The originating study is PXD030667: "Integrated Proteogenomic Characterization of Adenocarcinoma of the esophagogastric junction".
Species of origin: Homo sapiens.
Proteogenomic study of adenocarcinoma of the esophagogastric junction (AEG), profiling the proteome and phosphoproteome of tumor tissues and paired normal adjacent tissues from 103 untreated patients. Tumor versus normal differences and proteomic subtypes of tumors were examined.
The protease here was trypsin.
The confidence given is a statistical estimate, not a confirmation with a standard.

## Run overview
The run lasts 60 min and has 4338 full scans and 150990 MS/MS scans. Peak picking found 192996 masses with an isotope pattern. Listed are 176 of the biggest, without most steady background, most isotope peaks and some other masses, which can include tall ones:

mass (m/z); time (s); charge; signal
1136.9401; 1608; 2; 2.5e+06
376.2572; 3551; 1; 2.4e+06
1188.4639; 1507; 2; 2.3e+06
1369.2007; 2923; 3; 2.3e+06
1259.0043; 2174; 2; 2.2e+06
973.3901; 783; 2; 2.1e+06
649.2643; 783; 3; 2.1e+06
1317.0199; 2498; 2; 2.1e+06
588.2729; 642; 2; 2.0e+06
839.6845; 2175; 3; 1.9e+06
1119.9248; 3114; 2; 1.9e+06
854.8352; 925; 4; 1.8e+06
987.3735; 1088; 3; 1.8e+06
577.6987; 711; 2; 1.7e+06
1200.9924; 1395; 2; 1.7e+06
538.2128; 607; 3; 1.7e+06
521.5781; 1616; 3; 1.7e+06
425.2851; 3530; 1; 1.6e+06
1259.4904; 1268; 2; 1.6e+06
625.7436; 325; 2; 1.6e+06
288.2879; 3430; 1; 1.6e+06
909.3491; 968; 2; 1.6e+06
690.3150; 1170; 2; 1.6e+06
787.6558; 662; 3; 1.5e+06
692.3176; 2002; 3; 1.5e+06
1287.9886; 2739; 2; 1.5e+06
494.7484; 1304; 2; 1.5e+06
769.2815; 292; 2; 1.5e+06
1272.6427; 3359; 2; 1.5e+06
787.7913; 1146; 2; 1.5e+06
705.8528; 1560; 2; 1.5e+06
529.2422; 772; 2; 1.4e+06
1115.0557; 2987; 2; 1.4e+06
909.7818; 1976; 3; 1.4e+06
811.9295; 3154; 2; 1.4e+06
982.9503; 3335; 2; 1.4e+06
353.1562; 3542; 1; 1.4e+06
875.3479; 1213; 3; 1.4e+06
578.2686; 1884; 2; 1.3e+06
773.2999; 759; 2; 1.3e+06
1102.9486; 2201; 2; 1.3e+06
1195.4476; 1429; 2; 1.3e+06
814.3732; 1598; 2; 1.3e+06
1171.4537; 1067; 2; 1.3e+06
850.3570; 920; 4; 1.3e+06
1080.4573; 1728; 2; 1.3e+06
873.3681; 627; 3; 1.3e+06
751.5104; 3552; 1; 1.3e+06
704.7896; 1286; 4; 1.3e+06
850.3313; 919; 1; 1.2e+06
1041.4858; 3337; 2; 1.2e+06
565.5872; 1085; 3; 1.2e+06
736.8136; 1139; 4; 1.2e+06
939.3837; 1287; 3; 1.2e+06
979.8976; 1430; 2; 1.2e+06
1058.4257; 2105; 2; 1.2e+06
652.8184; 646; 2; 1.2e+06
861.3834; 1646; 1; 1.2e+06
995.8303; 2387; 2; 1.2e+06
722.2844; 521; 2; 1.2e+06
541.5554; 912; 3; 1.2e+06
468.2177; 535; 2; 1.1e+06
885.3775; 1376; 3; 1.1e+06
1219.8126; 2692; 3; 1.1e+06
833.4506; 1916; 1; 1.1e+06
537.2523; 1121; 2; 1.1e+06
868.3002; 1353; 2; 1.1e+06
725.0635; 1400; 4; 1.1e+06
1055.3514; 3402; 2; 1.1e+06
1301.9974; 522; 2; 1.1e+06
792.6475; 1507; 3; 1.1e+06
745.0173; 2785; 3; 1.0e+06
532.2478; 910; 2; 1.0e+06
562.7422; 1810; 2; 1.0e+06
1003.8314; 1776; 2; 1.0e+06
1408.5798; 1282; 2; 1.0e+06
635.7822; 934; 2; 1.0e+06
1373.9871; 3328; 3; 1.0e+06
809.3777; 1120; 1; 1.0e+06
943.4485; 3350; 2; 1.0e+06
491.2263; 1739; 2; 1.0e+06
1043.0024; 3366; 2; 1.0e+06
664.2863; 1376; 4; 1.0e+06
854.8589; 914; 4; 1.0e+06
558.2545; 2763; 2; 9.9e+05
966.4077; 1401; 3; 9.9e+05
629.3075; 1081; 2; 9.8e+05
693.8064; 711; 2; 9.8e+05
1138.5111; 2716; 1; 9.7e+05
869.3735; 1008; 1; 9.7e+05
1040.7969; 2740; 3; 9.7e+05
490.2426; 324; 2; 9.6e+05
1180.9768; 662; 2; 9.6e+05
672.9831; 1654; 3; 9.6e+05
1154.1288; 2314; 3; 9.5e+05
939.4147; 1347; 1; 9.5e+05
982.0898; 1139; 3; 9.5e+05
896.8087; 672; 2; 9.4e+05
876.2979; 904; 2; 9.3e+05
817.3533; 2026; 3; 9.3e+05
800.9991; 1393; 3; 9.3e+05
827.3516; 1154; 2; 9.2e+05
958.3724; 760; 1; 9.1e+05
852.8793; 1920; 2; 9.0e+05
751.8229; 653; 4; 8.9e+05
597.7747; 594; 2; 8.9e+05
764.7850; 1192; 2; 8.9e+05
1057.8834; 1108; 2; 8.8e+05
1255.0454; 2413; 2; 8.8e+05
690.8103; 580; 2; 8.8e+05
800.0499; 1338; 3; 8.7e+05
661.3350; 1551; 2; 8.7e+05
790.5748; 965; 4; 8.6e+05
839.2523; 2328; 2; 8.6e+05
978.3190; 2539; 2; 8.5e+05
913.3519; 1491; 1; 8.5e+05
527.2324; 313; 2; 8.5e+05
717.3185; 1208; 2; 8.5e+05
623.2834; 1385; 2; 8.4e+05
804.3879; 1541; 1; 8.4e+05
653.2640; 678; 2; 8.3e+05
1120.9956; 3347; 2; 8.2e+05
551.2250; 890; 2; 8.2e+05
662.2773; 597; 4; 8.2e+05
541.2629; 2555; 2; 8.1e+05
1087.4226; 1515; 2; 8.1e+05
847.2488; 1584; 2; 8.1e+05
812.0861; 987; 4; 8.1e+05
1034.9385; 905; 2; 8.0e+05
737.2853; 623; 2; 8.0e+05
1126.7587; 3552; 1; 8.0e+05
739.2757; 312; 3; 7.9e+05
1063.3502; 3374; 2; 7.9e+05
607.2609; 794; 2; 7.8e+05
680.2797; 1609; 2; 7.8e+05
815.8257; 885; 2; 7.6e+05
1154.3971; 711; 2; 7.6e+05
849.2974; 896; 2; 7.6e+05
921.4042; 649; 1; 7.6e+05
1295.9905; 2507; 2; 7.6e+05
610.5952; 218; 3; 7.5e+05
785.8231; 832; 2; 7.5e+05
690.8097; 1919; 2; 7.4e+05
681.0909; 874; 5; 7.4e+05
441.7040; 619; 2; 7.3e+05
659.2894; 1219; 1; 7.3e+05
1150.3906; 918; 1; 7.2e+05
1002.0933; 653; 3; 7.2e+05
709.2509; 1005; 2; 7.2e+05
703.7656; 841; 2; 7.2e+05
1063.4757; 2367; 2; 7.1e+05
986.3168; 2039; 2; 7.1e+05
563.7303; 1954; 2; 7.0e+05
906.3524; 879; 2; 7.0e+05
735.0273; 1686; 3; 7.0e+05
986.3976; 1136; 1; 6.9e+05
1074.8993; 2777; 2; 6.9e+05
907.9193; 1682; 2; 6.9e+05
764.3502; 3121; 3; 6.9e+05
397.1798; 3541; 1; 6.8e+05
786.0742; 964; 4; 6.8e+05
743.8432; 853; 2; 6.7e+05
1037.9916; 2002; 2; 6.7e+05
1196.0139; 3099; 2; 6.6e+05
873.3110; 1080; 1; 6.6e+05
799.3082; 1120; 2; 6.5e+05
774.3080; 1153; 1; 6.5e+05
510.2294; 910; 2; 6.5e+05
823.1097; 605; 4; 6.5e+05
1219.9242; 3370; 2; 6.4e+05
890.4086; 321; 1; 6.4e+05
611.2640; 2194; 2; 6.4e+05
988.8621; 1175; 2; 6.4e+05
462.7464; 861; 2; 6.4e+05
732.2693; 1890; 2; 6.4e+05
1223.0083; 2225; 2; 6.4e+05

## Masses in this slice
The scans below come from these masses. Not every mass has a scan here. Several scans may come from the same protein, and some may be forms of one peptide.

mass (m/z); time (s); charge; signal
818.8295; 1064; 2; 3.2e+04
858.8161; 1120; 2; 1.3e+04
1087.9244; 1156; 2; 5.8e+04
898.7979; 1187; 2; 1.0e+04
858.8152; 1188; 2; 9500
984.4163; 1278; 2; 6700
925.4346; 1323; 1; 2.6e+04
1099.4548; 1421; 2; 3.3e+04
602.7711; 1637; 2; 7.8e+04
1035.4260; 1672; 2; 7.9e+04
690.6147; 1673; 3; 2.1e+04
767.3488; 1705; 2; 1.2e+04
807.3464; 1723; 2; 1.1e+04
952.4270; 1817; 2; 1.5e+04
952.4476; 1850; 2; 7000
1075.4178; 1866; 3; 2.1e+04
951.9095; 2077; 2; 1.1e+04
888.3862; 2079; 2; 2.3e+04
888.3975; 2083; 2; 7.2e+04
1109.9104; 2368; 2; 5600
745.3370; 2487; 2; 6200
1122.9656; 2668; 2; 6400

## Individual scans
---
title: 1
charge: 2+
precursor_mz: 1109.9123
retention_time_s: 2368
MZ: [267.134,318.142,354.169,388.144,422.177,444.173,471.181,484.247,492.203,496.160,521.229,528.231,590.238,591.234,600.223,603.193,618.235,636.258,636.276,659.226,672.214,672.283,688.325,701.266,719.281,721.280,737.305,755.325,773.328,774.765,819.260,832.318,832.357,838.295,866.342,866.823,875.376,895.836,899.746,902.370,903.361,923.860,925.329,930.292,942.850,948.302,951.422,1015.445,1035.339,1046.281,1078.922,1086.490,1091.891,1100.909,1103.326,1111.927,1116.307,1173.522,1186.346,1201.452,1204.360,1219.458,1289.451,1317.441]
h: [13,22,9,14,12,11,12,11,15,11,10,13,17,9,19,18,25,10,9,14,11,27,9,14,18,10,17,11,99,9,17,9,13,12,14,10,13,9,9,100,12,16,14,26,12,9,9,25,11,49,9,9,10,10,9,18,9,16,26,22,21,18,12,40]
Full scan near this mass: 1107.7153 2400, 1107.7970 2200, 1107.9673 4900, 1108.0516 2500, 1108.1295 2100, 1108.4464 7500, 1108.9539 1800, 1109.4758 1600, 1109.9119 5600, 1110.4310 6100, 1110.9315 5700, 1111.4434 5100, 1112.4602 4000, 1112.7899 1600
Top candidate: SHYAFHC[Carbamidomethyl]PHC[Carbamidomethyl]DFAC[Carbamidomethyl]S[Phospho]NK picked at isotope +1
Confidence: very weak, 30%
Next best: S[Phospho]HYAFHC[Carbamidomethyl]PHC[Carbamidomethyl]DFAC[Carbamidomethyl]SNK picked at isotope +1 - very weak, 5%
Same sequence; the site is what is uncertain.
Fragment assignments (first sequence):
659.226: y5
895.836: b14^2
903.361: b7
1100.909: precursor-NH3^2

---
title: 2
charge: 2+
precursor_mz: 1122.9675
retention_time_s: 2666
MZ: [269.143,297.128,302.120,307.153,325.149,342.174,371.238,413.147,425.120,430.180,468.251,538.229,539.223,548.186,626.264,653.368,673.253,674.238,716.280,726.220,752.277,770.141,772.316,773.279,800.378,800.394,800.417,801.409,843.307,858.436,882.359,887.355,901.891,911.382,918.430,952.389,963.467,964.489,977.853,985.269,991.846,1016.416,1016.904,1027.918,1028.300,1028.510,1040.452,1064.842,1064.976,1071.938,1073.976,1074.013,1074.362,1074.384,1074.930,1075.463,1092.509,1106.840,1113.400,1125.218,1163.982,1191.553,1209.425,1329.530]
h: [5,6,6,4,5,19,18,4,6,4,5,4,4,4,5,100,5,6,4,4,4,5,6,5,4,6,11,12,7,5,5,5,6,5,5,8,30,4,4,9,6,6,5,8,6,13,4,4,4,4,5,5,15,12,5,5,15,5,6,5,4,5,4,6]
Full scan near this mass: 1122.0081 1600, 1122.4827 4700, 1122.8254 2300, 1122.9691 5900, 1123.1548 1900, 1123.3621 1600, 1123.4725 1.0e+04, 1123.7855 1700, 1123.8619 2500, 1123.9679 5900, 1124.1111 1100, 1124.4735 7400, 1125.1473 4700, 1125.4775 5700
Top candidate: NVQWDEDS[Phospho]VEYM[Oxidation]PANPVR
Confidence: very strong, 99%
Fragment assignments:
325.149: b3-NH3
342.174: b3
371.238: y3
468.251: y4-NH3
626.264: b5-NH3
653.368: y6
772.316: b6
800.417: y7
887.355: b7
952.389: y15^2
963.467: y8
1016.416: y16^2
1028.510: y9-CH4SO
1073.976: precursor-H3PO4^2
1092.509: y9

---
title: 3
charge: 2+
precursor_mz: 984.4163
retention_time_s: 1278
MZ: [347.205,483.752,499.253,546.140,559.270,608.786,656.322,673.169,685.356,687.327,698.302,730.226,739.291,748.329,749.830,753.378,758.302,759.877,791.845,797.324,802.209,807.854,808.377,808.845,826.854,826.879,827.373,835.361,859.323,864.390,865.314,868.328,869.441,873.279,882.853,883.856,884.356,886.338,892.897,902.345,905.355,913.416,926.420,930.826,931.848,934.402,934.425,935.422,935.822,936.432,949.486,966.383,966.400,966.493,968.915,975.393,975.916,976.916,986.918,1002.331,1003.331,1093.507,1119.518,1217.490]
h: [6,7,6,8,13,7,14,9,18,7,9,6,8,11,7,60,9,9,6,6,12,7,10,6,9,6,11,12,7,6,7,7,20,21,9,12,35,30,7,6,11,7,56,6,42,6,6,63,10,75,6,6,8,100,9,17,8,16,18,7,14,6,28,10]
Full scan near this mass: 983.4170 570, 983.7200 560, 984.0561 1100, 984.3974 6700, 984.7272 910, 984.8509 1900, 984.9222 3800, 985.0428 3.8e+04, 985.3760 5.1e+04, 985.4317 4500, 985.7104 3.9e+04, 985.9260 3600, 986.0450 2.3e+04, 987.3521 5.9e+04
Top candidate: SLSSTS[Phospho]DDEPPSSVSHGAK
Confidence: weak, 50%
Next best: SLSST[Phospho]SDDEPPSSVSHGAK - very weak, 20%
Same sequence; the site is what is uncertain.
Fragment assignments (first sequence):
483.752: y10^2
499.253: y5
685.356: y7
748.329: y15-H3PO4^2
791.845: y16-H3PO4^2
797.324: y15^2
826.854: b17-H3PO4^2
835.361: y17-H3PO4^2
869.441: y9
873.279: b8
884.356: y17^2
902.345: b18-H2O^2
935.422: precursor-H3PO4^2
949.486: y10-NH3
966.493: y10
975.393: precursor-H2O^2
975.916: precursor-NH3^2
1002.331: b9

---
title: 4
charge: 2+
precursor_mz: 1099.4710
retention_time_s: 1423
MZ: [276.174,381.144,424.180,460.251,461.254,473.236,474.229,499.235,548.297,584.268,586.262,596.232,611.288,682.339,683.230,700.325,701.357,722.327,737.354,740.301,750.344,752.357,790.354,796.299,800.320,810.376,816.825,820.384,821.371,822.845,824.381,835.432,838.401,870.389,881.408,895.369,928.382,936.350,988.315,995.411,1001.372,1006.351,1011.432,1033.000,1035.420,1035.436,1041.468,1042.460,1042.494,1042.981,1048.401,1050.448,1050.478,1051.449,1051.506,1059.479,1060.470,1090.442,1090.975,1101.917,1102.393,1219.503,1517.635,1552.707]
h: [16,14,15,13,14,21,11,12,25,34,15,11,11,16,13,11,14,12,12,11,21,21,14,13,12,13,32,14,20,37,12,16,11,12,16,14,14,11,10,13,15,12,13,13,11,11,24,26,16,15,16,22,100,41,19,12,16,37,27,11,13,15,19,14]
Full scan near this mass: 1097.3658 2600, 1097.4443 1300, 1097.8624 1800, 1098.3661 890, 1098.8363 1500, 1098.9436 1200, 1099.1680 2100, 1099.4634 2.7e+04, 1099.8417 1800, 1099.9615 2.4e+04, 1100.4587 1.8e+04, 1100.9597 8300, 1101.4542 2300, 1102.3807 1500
Top candidate: KSEAGHAS[Phospho]SPDSEVTSLC[Carbamidomethyl]QK
Confidence: weak, 50%
Next best: KSEAGHASS[Phospho]PDSEVTSLC[Carbamidomethyl]QK - very weak, 35%
Same sequence; the site is what is uncertain.
Fragment assignments (first sequence):
473.236: b5
750.344: b8-H3PO4
816.825: b16-H2O^2
835.432: y7
1035.420: y19^2
1050.478: precursor-H3PO4^2
1051.506: y9
1090.975: precursor-NH3^2
1517.635: y13
1552.707: b16-H3PO4

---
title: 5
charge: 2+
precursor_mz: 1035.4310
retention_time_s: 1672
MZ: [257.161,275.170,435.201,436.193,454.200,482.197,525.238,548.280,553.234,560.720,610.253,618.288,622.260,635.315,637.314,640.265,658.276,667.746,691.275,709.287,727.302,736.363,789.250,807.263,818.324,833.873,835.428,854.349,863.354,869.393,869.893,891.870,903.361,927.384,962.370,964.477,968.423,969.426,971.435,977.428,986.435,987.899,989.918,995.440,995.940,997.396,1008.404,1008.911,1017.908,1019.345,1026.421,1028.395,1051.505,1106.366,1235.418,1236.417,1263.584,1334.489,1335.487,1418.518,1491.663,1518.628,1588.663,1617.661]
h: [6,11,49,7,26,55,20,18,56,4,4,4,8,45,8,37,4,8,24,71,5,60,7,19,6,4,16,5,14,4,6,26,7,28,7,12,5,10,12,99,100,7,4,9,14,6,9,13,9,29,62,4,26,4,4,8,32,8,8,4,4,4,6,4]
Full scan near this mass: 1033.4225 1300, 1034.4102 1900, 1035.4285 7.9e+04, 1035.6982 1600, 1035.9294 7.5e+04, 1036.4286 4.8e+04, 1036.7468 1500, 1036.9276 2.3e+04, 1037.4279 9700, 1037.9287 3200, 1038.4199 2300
Top candidate: SEAGHASS[Phospho]PDSEVTSLC[Carbamidomethyl]QK
Confidence: strong, 95%
Fragment assignments:
257.161: y2-H2O
275.170: y2
435.201: y3
454.200: a5
482.197: b5
525.238: a6
548.280: y4
553.234: b6
618.288: y5-NH3
622.260: b7-H2O
635.315: y5
640.265: b7
667.746: b13^2
709.287: b8-H3PO4
736.363: y6
789.250: b8-H2O
807.263: b8
818.324: b16^2
835.428: y7
854.349: y15-H2O^2
863.354: y15^2
891.870: y16^2
927.384: y17^2
962.370: b18^2
964.477: y8
986.435: precursor-H3PO4^2
1008.404: b11-H3PO4
1019.345: b10
1026.421: precursor-H2O^2
1051.505: y9
1106.366: b11
1235.418: b12
1263.584: y11
1334.489: b13
1335.487: b13 13C
1588.663: y14

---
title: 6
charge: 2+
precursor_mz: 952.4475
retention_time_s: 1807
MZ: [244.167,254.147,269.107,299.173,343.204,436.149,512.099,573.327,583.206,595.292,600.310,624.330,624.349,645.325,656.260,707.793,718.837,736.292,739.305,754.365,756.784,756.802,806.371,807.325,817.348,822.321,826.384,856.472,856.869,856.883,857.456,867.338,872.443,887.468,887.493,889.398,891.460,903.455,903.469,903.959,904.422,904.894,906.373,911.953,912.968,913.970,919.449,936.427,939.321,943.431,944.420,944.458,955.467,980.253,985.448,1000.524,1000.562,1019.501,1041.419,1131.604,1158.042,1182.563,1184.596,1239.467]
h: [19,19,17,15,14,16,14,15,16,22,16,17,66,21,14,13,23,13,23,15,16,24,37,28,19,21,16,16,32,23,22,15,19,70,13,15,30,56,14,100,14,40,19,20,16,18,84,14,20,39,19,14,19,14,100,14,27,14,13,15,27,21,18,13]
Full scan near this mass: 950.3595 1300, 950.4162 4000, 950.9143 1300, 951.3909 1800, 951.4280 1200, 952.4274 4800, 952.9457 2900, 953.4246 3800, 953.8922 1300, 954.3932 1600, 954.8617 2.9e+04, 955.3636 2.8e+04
Top candidate: KYQEQELPPS[Phospho]PPSAPR
Confidence: strong, 90%
Fragment assignments:
343.204: y3
624.349: y6
806.371: b6
856.883: b15-NH3^2
887.468: y9-H3PO4
891.460: a7
903.469: precursor-H3PO4^2
919.449: b7
943.431: precursor-H2O^2
985.448: y9
1000.562: y10-H3PO4
1182.563: b10-H3PO4

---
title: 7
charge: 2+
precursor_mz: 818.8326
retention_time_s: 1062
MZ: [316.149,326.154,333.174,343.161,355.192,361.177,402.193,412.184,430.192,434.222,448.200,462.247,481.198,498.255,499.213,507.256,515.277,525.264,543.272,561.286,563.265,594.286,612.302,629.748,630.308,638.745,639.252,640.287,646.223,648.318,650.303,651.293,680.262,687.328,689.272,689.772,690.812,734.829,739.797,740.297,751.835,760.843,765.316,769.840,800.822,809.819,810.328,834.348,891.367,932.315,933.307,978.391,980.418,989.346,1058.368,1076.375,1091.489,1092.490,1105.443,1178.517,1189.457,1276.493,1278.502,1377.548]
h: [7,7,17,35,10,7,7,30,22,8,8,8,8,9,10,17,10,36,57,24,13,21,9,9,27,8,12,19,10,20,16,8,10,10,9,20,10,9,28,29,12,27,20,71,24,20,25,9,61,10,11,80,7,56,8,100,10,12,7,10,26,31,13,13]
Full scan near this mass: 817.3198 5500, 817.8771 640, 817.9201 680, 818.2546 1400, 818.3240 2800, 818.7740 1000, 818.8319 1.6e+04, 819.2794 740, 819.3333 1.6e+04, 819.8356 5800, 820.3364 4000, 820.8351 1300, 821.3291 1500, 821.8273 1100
Top candidate: ASTTSLSGS[Phospho]DSETEGK
Confidence: strong, 95%
Fragment assignments:
316.149: y3-NH3
333.174: y3
343.161: b4-H2O
361.177: b4
430.192: b5-H2O
434.222: y4
448.200: b5
543.272: b6-H2O
561.286: b6
563.265: y5
629.748: y12-H2O^2
630.308: b7-H2O
638.745: y12^2
639.252: y12^2 13C
640.287: y13-H3PO4^2
648.318: b7
650.303: y6
680.262: y13-H2O^2
687.328: b8-H2O
689.272: y13^2
690.812: y14-H3PO4^2
739.797: y14^2
740.297: y14^2 13C
765.316: y7
769.840: precursor-H3PO4^2
809.819: precursor-H2O^2
810.328: precursor-NH3^2
834.348: y8-H3PO4
891.367: y9-H3PO4
932.315: y8
978.391: y10-H3PO4
989.346: y9
1058.368: y10-H2O
1076.375: y10
1091.489: y11-H3PO4
1092.490: y11-H3PO4 13C
1105.443: b12-H3PO4
1178.517: y12-H3PO4
1189.457: y11
1276.493: y12
1377.548: y13

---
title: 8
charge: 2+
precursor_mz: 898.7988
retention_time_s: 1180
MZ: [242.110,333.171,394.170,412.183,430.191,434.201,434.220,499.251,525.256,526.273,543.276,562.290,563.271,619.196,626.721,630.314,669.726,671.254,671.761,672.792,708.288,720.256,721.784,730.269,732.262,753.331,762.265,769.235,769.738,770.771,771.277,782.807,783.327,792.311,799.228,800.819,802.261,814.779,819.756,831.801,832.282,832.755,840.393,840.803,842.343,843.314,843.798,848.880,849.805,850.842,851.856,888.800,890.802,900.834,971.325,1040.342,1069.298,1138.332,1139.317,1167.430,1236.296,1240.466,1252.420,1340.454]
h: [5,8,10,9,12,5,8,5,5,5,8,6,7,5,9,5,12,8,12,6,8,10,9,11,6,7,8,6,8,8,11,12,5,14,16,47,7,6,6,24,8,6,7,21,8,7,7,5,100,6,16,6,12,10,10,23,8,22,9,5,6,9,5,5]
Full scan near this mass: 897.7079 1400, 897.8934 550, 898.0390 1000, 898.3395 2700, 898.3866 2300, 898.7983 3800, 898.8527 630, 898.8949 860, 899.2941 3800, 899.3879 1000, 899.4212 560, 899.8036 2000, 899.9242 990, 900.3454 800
Against scan 7, the neutral mass is about 159.93 Da heavier. The peaks in common include that scan's y3, y4 and y5. Shifted by that mass, divided by the ion's charge: scan 7's y10 to 1236.296, y13^2 to 769.235, y14^2 to 819.756.
Top candidate: ASTTSLS[Phospho]GS[Phospho]DS[Phospho]ETEGK
Confidence: strong, 90%
Fragment assignments:
242.110: b3-H2O
333.171: y3
430.191: b5-H2O
434.220: y4
543.276: b6-H2O
563.271: y5
669.726: y12-H3PO4^2
720.256: y13-H3PO4^2
730.269: y6
769.235: y13^2
769.738: y13^2 13C
770.771: y14-H3PO4^2
771.277: y14-H3PO4^2 13C
819.756: y14^2
849.805: precursor-H3PO4^2
971.325: y9-H3PO4
1069.298: y9
1138.332: y10-H3PO4
1236.296: y10

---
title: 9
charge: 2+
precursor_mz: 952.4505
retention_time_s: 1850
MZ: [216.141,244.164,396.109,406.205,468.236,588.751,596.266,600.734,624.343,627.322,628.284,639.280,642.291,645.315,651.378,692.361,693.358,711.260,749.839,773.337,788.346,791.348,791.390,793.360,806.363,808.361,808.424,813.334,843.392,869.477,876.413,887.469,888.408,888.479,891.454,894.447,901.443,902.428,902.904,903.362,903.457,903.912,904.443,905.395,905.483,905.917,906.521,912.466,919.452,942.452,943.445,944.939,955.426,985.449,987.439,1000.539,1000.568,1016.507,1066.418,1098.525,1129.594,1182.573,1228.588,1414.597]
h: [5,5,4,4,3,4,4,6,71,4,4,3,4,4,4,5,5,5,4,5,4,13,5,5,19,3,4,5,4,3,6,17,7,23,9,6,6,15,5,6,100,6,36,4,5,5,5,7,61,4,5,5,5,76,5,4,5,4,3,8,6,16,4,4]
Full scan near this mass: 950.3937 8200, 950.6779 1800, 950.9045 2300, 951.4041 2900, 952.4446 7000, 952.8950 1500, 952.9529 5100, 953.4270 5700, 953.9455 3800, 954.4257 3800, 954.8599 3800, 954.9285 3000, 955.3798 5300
Same precursor as scan 6. Shared peaks include scan 6's b6, b7, y6 and y9.
Top candidate: KYQEQELPPS[Phospho]PPSAPR
Confidence: strong, 90%
Fragment assignments:
624.343: y6
693.358: y7-H3PO4
773.337: y7-H2O
788.346: b6-H2O
791.348: y7
806.363: b6
808.361: b14-NH3^2
887.469: y9-H3PO4
888.408: y8
891.454: a7
901.443: b7-H2O
902.428: b7-NH3
903.457: precursor-H3PO4^2
919.452: b7
943.445: precursor-H2O^2
985.449: y9
1000.568: y10-H3PO4
1016.507: b8
1098.525: y10
1129.594: y11-H3PO4
1182.573: b10-H3PO4

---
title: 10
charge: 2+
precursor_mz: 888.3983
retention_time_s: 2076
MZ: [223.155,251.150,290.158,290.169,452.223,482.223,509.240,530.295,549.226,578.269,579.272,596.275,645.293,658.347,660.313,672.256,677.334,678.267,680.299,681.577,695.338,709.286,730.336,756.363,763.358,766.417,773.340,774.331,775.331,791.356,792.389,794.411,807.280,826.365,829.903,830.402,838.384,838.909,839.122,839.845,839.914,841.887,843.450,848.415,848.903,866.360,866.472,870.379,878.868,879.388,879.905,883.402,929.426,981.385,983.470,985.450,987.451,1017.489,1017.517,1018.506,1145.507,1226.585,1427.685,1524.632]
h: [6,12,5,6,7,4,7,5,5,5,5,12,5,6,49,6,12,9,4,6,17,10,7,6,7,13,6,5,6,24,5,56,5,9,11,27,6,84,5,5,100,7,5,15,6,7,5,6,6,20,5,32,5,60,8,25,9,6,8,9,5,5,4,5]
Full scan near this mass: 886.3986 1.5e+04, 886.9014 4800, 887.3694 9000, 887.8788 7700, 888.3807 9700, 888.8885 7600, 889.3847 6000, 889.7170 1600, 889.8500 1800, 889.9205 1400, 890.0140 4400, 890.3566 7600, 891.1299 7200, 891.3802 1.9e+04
Top candidate: YQEQELPPS[Phospho]PPSAPR
Confidence: very weak, 30%
Next best: YQEQELPPSPPS[Phospho]APR - very weak, 15%
Same sequence; the site is what is uncertain.
Fragment assignments (first sequence):
549.226: b4
678.267: b5
763.358: a6
773.340: b6-H2O
774.331: b6-NH3
791.356: b6
870.379: y8-H2O
879.388: precursor-H2O^2
879.905: precursor-NH3^2
985.450: b8

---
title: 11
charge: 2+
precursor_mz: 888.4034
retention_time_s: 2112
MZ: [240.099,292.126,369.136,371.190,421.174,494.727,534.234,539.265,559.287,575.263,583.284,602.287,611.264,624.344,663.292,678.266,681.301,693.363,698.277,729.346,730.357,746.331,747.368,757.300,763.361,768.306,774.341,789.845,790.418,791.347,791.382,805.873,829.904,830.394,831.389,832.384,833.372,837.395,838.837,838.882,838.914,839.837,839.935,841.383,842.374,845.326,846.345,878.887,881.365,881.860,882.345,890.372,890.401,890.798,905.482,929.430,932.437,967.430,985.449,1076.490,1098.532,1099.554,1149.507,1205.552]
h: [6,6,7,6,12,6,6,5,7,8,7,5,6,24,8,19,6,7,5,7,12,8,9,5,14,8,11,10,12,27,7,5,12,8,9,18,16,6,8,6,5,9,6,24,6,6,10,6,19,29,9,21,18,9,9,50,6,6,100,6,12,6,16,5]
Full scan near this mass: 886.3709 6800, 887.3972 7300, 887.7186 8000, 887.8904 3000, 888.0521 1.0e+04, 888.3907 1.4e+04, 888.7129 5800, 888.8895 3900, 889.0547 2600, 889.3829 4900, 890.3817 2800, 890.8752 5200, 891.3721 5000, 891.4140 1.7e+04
Relative to scan 6, the neutral mass is about 128.09 Da lighter. Recurring here: that scan's y6. Moved by the same mass: that scan's b6 to 678.266 (b5 here), b7 to 791.347 (b6 here).
Top candidate: YQEQELPPS[Phospho]PPSAPR
Confidence: very strong, 98%
Fragment assignments:
292.126: b2
371.190: internal QEL
421.174: b3
624.344: y6
678.266: b5
693.363: y7-H3PO4
774.341: b6-NH3
790.418: y8-H3PO4
791.347: b6
967.430: y9-H2O
985.449: b8
1098.532: y10

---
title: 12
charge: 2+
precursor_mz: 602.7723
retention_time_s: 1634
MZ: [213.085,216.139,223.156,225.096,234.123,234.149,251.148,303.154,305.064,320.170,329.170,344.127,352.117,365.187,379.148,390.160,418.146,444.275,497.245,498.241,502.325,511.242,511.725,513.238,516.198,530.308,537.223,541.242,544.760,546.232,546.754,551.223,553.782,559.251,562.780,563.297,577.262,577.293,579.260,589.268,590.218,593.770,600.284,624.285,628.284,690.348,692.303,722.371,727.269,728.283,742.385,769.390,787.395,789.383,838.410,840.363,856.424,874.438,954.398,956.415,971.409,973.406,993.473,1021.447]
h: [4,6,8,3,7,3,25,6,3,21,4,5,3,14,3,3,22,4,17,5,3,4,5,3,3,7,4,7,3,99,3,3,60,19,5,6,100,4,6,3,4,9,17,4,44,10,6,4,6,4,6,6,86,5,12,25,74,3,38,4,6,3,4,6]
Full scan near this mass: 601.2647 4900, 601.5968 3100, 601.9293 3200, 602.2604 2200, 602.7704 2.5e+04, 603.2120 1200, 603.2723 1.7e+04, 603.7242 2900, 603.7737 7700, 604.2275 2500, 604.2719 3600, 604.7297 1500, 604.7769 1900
Top candidate: IHS[Phospho]PIPDMSK
Confidence: very strong, 99%
Fragment assignments:
213.085: internal PD
216.139: y2-H2O
223.156: a2
234.149: y2
251.148: b2
305.064: internal HS[Phospho]
320.170: b3-H3PO4
344.127: internal PDM
365.187: y3
390.160: a3
418.146: b3
497.245: y9-H3PO4^2
530.308: b5-H3PO4
537.223: y9-H2O^2
546.232: y9^2
553.782: precursor-H3PO4^2
559.251: y5-H2O
577.262: y5
593.770: precursor-H2O^2
628.284: b5
690.348: y6
742.385: b7-H3PO4
769.390: y7-H2O
787.395: y7
840.363: b7
856.424: y8-H3PO4
954.398: y8
971.409: b8
993.473: y9-H3PO4

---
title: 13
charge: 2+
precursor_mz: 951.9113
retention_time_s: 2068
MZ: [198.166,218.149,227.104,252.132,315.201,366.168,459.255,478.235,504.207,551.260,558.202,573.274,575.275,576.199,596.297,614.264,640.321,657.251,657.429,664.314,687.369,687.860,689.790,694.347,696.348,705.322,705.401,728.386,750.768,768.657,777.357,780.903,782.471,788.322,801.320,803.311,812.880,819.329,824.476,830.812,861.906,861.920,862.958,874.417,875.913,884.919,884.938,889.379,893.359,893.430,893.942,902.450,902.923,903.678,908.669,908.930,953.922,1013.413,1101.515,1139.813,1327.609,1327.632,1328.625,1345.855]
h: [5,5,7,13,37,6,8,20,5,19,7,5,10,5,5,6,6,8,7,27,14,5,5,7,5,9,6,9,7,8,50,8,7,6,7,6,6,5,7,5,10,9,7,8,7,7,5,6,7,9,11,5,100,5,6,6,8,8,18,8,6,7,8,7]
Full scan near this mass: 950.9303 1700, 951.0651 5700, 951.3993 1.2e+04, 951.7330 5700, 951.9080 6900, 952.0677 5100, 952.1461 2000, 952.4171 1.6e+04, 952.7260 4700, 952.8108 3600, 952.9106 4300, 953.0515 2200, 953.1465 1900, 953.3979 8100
Top candidate: T[Phospho]PAPEPEPC[Carbamidomethyl]EASELPAK
Confidence: strong, 90%
Fragment assignments:
218.149: y2
252.132: b3-H3PO4
315.201: y3
478.235: b5-H3PO4
551.260: y10^2
558.202: b5-H2O
575.275: b6-H3PO4
576.199: b5
664.314: y12^2
777.357: y14^2
812.880: y15^2
902.923: precursor-H3PO4^2
1101.515: y10
1327.609: y12

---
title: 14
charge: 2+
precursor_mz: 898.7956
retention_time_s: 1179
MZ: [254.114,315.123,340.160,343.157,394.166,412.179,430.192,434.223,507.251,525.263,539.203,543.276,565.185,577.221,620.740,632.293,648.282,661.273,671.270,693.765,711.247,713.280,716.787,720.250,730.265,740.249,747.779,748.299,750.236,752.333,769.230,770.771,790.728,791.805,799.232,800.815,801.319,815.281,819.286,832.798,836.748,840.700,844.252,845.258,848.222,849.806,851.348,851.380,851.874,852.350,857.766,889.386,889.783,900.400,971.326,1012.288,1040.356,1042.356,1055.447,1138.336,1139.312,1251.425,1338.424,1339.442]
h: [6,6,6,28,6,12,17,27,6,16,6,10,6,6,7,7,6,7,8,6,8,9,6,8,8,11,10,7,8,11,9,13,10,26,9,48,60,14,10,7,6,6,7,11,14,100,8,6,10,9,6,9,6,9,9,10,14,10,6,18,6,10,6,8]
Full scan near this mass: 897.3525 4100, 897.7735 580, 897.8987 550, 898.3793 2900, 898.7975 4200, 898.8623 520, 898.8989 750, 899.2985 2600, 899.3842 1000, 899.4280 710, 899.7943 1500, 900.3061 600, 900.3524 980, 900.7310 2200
Same precursor as scan 8 and at about the same time. Recurring here: that scan's y4, y6 and y13^2.
Top candidate: ASTTSLS[Phospho]GS[Phospho]DS[Phospho]ETEGK
Confidence: moderate, 80%
Next best: ASTTS[Phospho]LSGS[Phospho]DS[Phospho]ETEGK - very weak, 10%
Same sequence; the site is what is uncertain.
Fragment assignments (first sequence):
343.157: b4-H2O
430.192: b5-H2O
434.223: y4
543.276: b6-H2O
632.293: y6-H3PO4
720.250: y13-H3PO4^2
730.265: y6
769.230: y13^2
770.771: y14-H3PO4^2
849.806: precursor-H3PO4^2
889.783: precursor-H2O^2
971.326: y9-H3PO4
1012.288: y8
1138.336: y10-H3PO4
1251.425: y11-H3PO4
1338.424: y12-H3PO4

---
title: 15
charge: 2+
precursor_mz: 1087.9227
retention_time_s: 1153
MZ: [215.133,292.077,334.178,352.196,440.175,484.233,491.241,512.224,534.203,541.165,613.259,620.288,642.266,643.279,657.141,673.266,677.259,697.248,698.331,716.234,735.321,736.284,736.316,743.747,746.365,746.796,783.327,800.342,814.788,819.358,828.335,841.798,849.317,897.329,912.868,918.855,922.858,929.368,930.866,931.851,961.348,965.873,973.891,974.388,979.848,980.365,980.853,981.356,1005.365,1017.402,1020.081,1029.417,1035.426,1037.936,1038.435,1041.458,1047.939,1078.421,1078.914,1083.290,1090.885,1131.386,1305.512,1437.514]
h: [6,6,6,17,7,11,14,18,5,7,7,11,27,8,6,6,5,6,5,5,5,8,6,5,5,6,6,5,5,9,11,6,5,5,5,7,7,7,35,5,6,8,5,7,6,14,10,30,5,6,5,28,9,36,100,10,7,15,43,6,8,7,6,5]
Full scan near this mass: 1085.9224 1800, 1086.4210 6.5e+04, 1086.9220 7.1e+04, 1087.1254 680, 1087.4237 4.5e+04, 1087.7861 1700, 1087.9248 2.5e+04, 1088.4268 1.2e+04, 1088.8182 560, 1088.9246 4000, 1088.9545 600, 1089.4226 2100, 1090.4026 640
Top candidate: no reliable match

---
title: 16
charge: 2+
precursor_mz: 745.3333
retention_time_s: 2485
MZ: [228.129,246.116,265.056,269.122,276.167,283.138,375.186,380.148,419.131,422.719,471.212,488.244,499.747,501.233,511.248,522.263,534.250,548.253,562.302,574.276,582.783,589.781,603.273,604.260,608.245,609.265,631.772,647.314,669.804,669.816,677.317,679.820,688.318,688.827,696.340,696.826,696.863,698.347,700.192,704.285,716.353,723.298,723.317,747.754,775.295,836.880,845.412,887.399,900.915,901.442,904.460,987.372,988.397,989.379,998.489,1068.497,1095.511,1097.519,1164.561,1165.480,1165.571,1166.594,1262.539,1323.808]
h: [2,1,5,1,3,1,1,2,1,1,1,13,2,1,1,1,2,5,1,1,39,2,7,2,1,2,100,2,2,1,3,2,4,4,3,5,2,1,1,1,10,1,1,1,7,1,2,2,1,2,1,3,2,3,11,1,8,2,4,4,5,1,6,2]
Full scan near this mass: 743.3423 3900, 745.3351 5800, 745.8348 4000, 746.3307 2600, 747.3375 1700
Top candidate: NIPS[Phospho]PGQLDPDTR
Confidence: very strong, 99%
Fragment assignments:
265.056: internal PS[Phospho]
276.167: y2
283.138: internal PGQ
419.131: internal PS[Phospho]PG
471.212: y4-NH3
488.244: y4
499.747: y9^2
511.248: internal PGQLD
534.250: y10-H3PO4^2
582.783: y11-H3PO4^2
603.273: y5
631.772: y11^2
688.318: y12^2
696.340: precursor-H3PO4^2
698.347: y6-H2O
716.353: y6
887.399: b8
901.442: y8
904.460: b9-H3PO4
998.489: y9
1164.561: y11-H3PO4
1165.480: y10
1165.571: y11-H3PO4 13C
1262.539: y11

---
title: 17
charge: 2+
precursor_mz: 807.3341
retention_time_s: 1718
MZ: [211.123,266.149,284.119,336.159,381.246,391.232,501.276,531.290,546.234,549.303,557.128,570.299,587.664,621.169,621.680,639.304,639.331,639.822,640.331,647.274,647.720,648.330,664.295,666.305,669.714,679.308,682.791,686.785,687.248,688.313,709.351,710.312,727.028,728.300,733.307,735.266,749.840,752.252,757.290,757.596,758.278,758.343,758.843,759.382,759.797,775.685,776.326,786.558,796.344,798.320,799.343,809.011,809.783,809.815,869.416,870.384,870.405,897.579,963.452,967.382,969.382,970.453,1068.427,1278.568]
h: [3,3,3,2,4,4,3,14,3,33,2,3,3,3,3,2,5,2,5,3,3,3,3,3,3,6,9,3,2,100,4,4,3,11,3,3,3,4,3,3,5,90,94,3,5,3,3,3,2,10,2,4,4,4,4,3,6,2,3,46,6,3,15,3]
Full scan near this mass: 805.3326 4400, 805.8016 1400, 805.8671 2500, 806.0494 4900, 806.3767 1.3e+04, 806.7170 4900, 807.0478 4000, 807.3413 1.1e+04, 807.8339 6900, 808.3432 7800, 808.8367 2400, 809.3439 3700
Top candidate: GT[Phospho]PPLTPSDS[Phospho]PQTR
Confidence: strong, 85%
Fragment assignments:
501.276: y4
546.234: b5
549.303: b6-H3PO4
570.299: y5-H3PO4
639.331: y12-H3PO4^2
647.274: b6
679.308: y12-H2O^2
688.313: y12^2
758.343: precursor-H3PO4^2
758.843: precursor-H3PO4^2 13C
798.320: precursor-H2O^2
869.416: y8-H3PO4
967.382: y8
970.453: y9-H3PO4
1068.427: y9
1278.568: y11

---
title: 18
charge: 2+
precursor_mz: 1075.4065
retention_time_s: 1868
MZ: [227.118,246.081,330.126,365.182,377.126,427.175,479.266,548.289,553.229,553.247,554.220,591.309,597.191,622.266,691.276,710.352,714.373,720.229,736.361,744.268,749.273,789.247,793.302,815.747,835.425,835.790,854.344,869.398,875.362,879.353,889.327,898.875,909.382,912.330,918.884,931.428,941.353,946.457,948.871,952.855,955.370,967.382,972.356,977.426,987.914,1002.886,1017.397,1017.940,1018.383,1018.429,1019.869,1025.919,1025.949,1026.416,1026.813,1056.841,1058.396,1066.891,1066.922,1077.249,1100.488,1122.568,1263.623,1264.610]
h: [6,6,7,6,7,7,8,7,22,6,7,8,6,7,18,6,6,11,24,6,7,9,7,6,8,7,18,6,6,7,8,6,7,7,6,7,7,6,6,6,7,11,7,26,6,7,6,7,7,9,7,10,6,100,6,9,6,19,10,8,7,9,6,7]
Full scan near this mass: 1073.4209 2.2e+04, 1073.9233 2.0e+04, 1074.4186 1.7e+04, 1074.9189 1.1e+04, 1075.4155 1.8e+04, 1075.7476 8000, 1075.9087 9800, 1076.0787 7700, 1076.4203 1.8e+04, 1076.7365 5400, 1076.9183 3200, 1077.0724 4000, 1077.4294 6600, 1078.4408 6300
Against scan 5, this peptide measures about 79.95 Da heavier. Shared peaks include scan 5's b6, y4, y6 and y7. Moved by the same mass, divided by the ion's charge: scan 5's b7 to 720.229, y17^2 to 967.382.
Top candidate: SEAGHAS[Phospho]S[Phospho]PDSEVTSLC[Carbamidomethyl]QK
Confidence: strong, 90%
Fragment assignments:
548.289: y4
553.229: b6
622.266: b7-H3PO4
720.229: b7
736.361: y6
789.247: b8-H3PO4
835.425: y7
854.344: y15-H3PO4^2
889.327: b17-H3PO4^2
946.457: y8-H2O
967.382: y17^2
1026.416: precursor-H3PO4^2
1066.891: precursor-NH3^2

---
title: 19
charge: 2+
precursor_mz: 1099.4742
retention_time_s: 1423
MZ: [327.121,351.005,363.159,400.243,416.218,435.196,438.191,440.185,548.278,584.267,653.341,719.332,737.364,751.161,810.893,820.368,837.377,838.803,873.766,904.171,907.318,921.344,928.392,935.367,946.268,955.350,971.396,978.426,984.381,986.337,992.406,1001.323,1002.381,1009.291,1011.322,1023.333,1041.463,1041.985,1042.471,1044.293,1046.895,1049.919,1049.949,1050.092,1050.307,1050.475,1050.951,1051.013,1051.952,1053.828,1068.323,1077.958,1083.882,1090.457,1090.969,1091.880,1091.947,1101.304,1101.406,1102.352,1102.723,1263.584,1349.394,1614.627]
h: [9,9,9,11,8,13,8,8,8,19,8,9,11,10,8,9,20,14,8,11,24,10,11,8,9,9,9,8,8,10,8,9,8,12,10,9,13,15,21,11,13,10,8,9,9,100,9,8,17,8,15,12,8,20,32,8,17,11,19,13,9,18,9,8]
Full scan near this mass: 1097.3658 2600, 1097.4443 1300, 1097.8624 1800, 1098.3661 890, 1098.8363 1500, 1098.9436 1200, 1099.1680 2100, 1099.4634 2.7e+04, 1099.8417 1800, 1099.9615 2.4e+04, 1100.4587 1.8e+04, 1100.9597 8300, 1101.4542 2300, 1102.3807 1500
Relative to scan 5, the neutral mass is about 128.09 Da heavier. The peaks in common include that scan's y3, y4 and y11. Shifted by that mass: that scan's b8 to 935.367 (b9 here).
Top candidate: KSEAGHASS[Phospho]PDSEVTSLC[Carbamidomethyl]QK
Confidence: weak, 50%
Next best: KSEAGHAS[Phospho]SPDSEVTSLC[Carbamidomethyl]QK - very weak, 5%
Same sequence; the site is what is uncertain.
Fragment assignments (first sequence):
416.218: b4
435.196: y3
548.278: y4
719.332: y6-NH3
837.377: b9-H3PO4
935.367: b9
1050.475: precursor-H3PO4^2
1090.457: precursor-H2O^2
1090.969: precursor-NH3^2
1263.584: y11

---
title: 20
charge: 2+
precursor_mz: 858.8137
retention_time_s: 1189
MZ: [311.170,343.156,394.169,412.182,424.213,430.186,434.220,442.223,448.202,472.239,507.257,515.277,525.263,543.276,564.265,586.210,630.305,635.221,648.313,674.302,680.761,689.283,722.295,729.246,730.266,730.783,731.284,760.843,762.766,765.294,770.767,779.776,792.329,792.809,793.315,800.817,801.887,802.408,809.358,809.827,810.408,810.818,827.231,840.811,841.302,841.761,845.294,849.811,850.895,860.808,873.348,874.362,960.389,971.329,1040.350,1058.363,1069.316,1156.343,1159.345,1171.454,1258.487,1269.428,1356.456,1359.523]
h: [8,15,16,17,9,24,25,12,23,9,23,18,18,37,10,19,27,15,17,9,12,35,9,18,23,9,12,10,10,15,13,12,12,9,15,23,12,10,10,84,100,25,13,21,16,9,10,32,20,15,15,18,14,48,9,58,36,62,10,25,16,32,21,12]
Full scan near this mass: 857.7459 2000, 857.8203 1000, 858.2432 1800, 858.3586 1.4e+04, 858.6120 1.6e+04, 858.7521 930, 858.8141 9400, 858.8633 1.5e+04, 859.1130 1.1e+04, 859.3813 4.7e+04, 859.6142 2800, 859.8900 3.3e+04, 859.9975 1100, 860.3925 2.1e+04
Against scan 7, this peptide measures about 79.96 Da heavier. Shared peaks include scan 7's b5, b7 and y4. Shifted by that mass: that scan's y6 to 730.266, y7 to 845.294, y9 to 1069.316, y10 to 1156.343, y11 to 1269.428.
Top candidate: ASTTSLSGS[Phospho]DS[Phospho]ETEGK
Confidence: strong, 85%
Next best: ASTTSLSGS[Phospho]DSET[Phospho]EGK - very weak, 10%
Same sequence; the site is what is uncertain.
Fragment assignments (first sequence):
343.156: b4-H2O
430.186: b5-H2O
434.220: y4
448.202: b5
543.276: b6-H2O
630.305: b7-H2O
635.221: y11^2
648.313: b7
729.246: y13^2
730.266: y6
730.783: y14-H3PO4^2
731.284: y14-H3PO4^2 13C
770.767: y14-H2O^2
779.776: y14^2
809.827: precursor-H3PO4^2
845.294: y7
849.811: precursor-H2O^2
971.329: y9-H3PO4
1058.363: y10-H3PO4
1069.316: y9
1156.343: y10
1171.454: y11-H3PO4
1258.487: y12-H3PO4
1269.428: y11
1356.456: y12
1359.523: y13-H3PO4

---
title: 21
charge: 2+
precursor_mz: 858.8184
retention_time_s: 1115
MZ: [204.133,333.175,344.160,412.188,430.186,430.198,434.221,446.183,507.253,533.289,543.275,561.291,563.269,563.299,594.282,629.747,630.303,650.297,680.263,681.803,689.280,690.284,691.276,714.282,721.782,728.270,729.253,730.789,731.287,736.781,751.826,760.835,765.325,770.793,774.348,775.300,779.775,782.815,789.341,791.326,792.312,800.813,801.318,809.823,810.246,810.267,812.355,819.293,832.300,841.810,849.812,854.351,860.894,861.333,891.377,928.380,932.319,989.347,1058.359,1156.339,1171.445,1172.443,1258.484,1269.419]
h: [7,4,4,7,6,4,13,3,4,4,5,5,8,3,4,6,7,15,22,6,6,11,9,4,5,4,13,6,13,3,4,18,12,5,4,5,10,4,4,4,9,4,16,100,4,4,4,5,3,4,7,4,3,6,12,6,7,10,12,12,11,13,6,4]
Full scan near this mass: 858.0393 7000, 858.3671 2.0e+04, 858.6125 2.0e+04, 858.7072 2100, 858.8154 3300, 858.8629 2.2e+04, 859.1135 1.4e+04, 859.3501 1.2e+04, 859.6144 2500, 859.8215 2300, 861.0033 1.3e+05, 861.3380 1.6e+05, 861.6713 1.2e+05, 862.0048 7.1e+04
Same precursor as scan 20. A modification may sit on another residue here, which would move the fragments between the two sites. Recurring here: that scan's y4, y10, y11, y13^2 and y14^2.
Top candidate: ASTTSLS[Phospho]GS[Phospho]DSETEGK
Confidence: very strong, 98%
Fragment assignments:
204.133: y2
333.175: y3
430.198: b5-H2O
434.221: y4
446.183: y9-H3PO4^2
533.289: a6
543.275: b6-H2O
561.291: b6
563.269: y5
629.747: y12-H3PO4^2
630.303: b7-H3PO4
650.297: y6
680.263: y13-H3PO4^2
729.253: y13^2
730.789: y14-H3PO4^2
765.325: y7
779.775: y14^2
809.823: precursor-H3PO4^2
849.812: precursor-H2O^2
891.377: y9-H3PO4
932.319: y8
989.347: y9
1058.359: y10-H3PO4
1156.339: y10
1171.445: y11-H3PO4
1172.443: y11-H3PO4 13C
1258.484: y12-H3PO4
1269.419: y11

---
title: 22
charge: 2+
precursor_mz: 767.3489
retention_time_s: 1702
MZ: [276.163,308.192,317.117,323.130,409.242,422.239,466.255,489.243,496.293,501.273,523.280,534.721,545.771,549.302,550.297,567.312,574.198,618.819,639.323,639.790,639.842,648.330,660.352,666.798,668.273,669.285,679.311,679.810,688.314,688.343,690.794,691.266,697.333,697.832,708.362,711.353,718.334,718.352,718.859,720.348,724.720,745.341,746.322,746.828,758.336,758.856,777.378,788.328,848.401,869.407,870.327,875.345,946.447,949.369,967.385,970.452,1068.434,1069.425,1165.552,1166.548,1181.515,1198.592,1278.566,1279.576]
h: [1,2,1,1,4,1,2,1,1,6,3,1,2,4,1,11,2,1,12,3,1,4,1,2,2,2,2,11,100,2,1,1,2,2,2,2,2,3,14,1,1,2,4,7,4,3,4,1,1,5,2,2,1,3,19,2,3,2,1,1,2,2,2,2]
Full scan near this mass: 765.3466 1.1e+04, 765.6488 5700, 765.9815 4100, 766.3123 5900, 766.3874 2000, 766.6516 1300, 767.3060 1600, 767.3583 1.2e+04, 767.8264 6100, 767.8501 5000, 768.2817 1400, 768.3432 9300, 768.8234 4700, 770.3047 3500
Compared with scan 17, the neutral mass is about 79.97 Da lighter. Recurring here: that scan's y4, y8, y9, y11 and y12^2. Shifted by that mass: that scan's b6 to 567.312.
Top candidate: GTPPLTPSDS[Phospho]PQTR
Confidence: very strong, 98%
Fragment assignments:
276.163: y2
409.242: internal TPPL
501.273: y4
534.721: y9^2
549.302: b6-H2O
567.312: b6
639.323: y12-H3PO4^2
639.790: y11^2
668.273: y5
679.311: y12-H2O^2
688.314: y12^2
718.352: precursor-H3PO4^2
758.336: precursor-H2O^2
869.407: y8-H3PO4
870.327: y7
949.369: y8-H2O
967.385: y8
970.452: y9-H3PO4
1068.434: y9
1181.515: y10
1278.566: y11
1279.576: y11 13C

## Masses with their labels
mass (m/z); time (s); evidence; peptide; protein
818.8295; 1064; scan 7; ASTTSLSGS[Phospho]DSETEGK; CMTR1
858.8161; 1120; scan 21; ASTTSLS[Phospho]GS[Phospho]DSETEGK; CMTR1
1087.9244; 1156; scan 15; unknown; -
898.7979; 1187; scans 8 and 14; ASTTSLS[Phospho]GS[Phospho]DS[Phospho]ETEGK; CMTR1
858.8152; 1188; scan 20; ASTTSLSGS[Phospho]DS[Phospho]ETEGK (site uncertain); CMTR1
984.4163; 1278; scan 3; SLSSTS[Phospho]DDEPPSSVSHGAK (uncertain); CMTR1, if the peptide is right
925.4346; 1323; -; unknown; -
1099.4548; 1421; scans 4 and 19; KSEAGHAS[Phospho]SPDSEVTSLC[Carbamidomethyl]QK (site uncertain); ZCCHC8
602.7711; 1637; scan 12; IHS[Phospho]PIPDMSK; ZCCHC8
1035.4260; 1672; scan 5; SEAGHASS[Phospho]PDSEVTSLC[Carbamidomethyl]QK; ZCCHC8
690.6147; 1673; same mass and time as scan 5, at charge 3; SEAGHASS[Phospho]PDSEVTSLC[Carbamidomethyl]QK; ZCCHC8
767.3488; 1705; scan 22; GTPPLTPSDS[Phospho]PQTR; ZCCHC8
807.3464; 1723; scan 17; GT[Phospho]PPLTPSDS[Phospho]PQTR; ZCCHC8
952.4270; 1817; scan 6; KYQEQELPPS[Phospho]PPSAPR; RRAS
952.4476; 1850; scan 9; KYQEQELPPS[Phospho]PPSAPR; RRAS
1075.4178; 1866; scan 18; SEAGHAS[Phospho]S[Phospho]PDSEVTSLC[Carbamidomethyl]QK; ZCCHC8
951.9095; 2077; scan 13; T[Phospho]PAPEPEPC[Carbamidomethyl]EASELPAK; CIZ1
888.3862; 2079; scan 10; YQEQELPPS[Phospho]PPSAPR (only a guess); RRAS, if the peptide is right
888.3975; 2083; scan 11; YQEQELPPS[Phospho]PPSAPR; RRAS
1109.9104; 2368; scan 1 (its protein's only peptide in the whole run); SHYAFHC[Carbamidomethyl]PHC[Carbamidomethyl]DFAC[Carbamidomethyl]S[Phospho]NK picked at isotope +1 (only a guess); ZNF142, if the peptide is right (rests on one peptide)
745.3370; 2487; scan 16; NIPS[Phospho]PGQLDPDTR; CHD7
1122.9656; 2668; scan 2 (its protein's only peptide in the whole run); NVQWDEDS[Phospho]VEYM[Oxidation]PANPVR; XYLT1 (rests on one peptide)

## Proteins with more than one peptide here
- Scans 4, 5, 12, 17, 18 and 22: 4 peptides of Zinc finger CCHC domain-containing protein 8 (ZCCHC8, Q6NZY4). These scans cover residues 491-504, 590-609 and 656-665 of its 707 residues. Scan 19 may belong here too.
- Scans 6, 9 and 11: 2 peptides of Ras-related protein R-Ras (RRAS, P10301). These scans cover residues 192-207 of its 218 residues. Scan 10 may belong here too.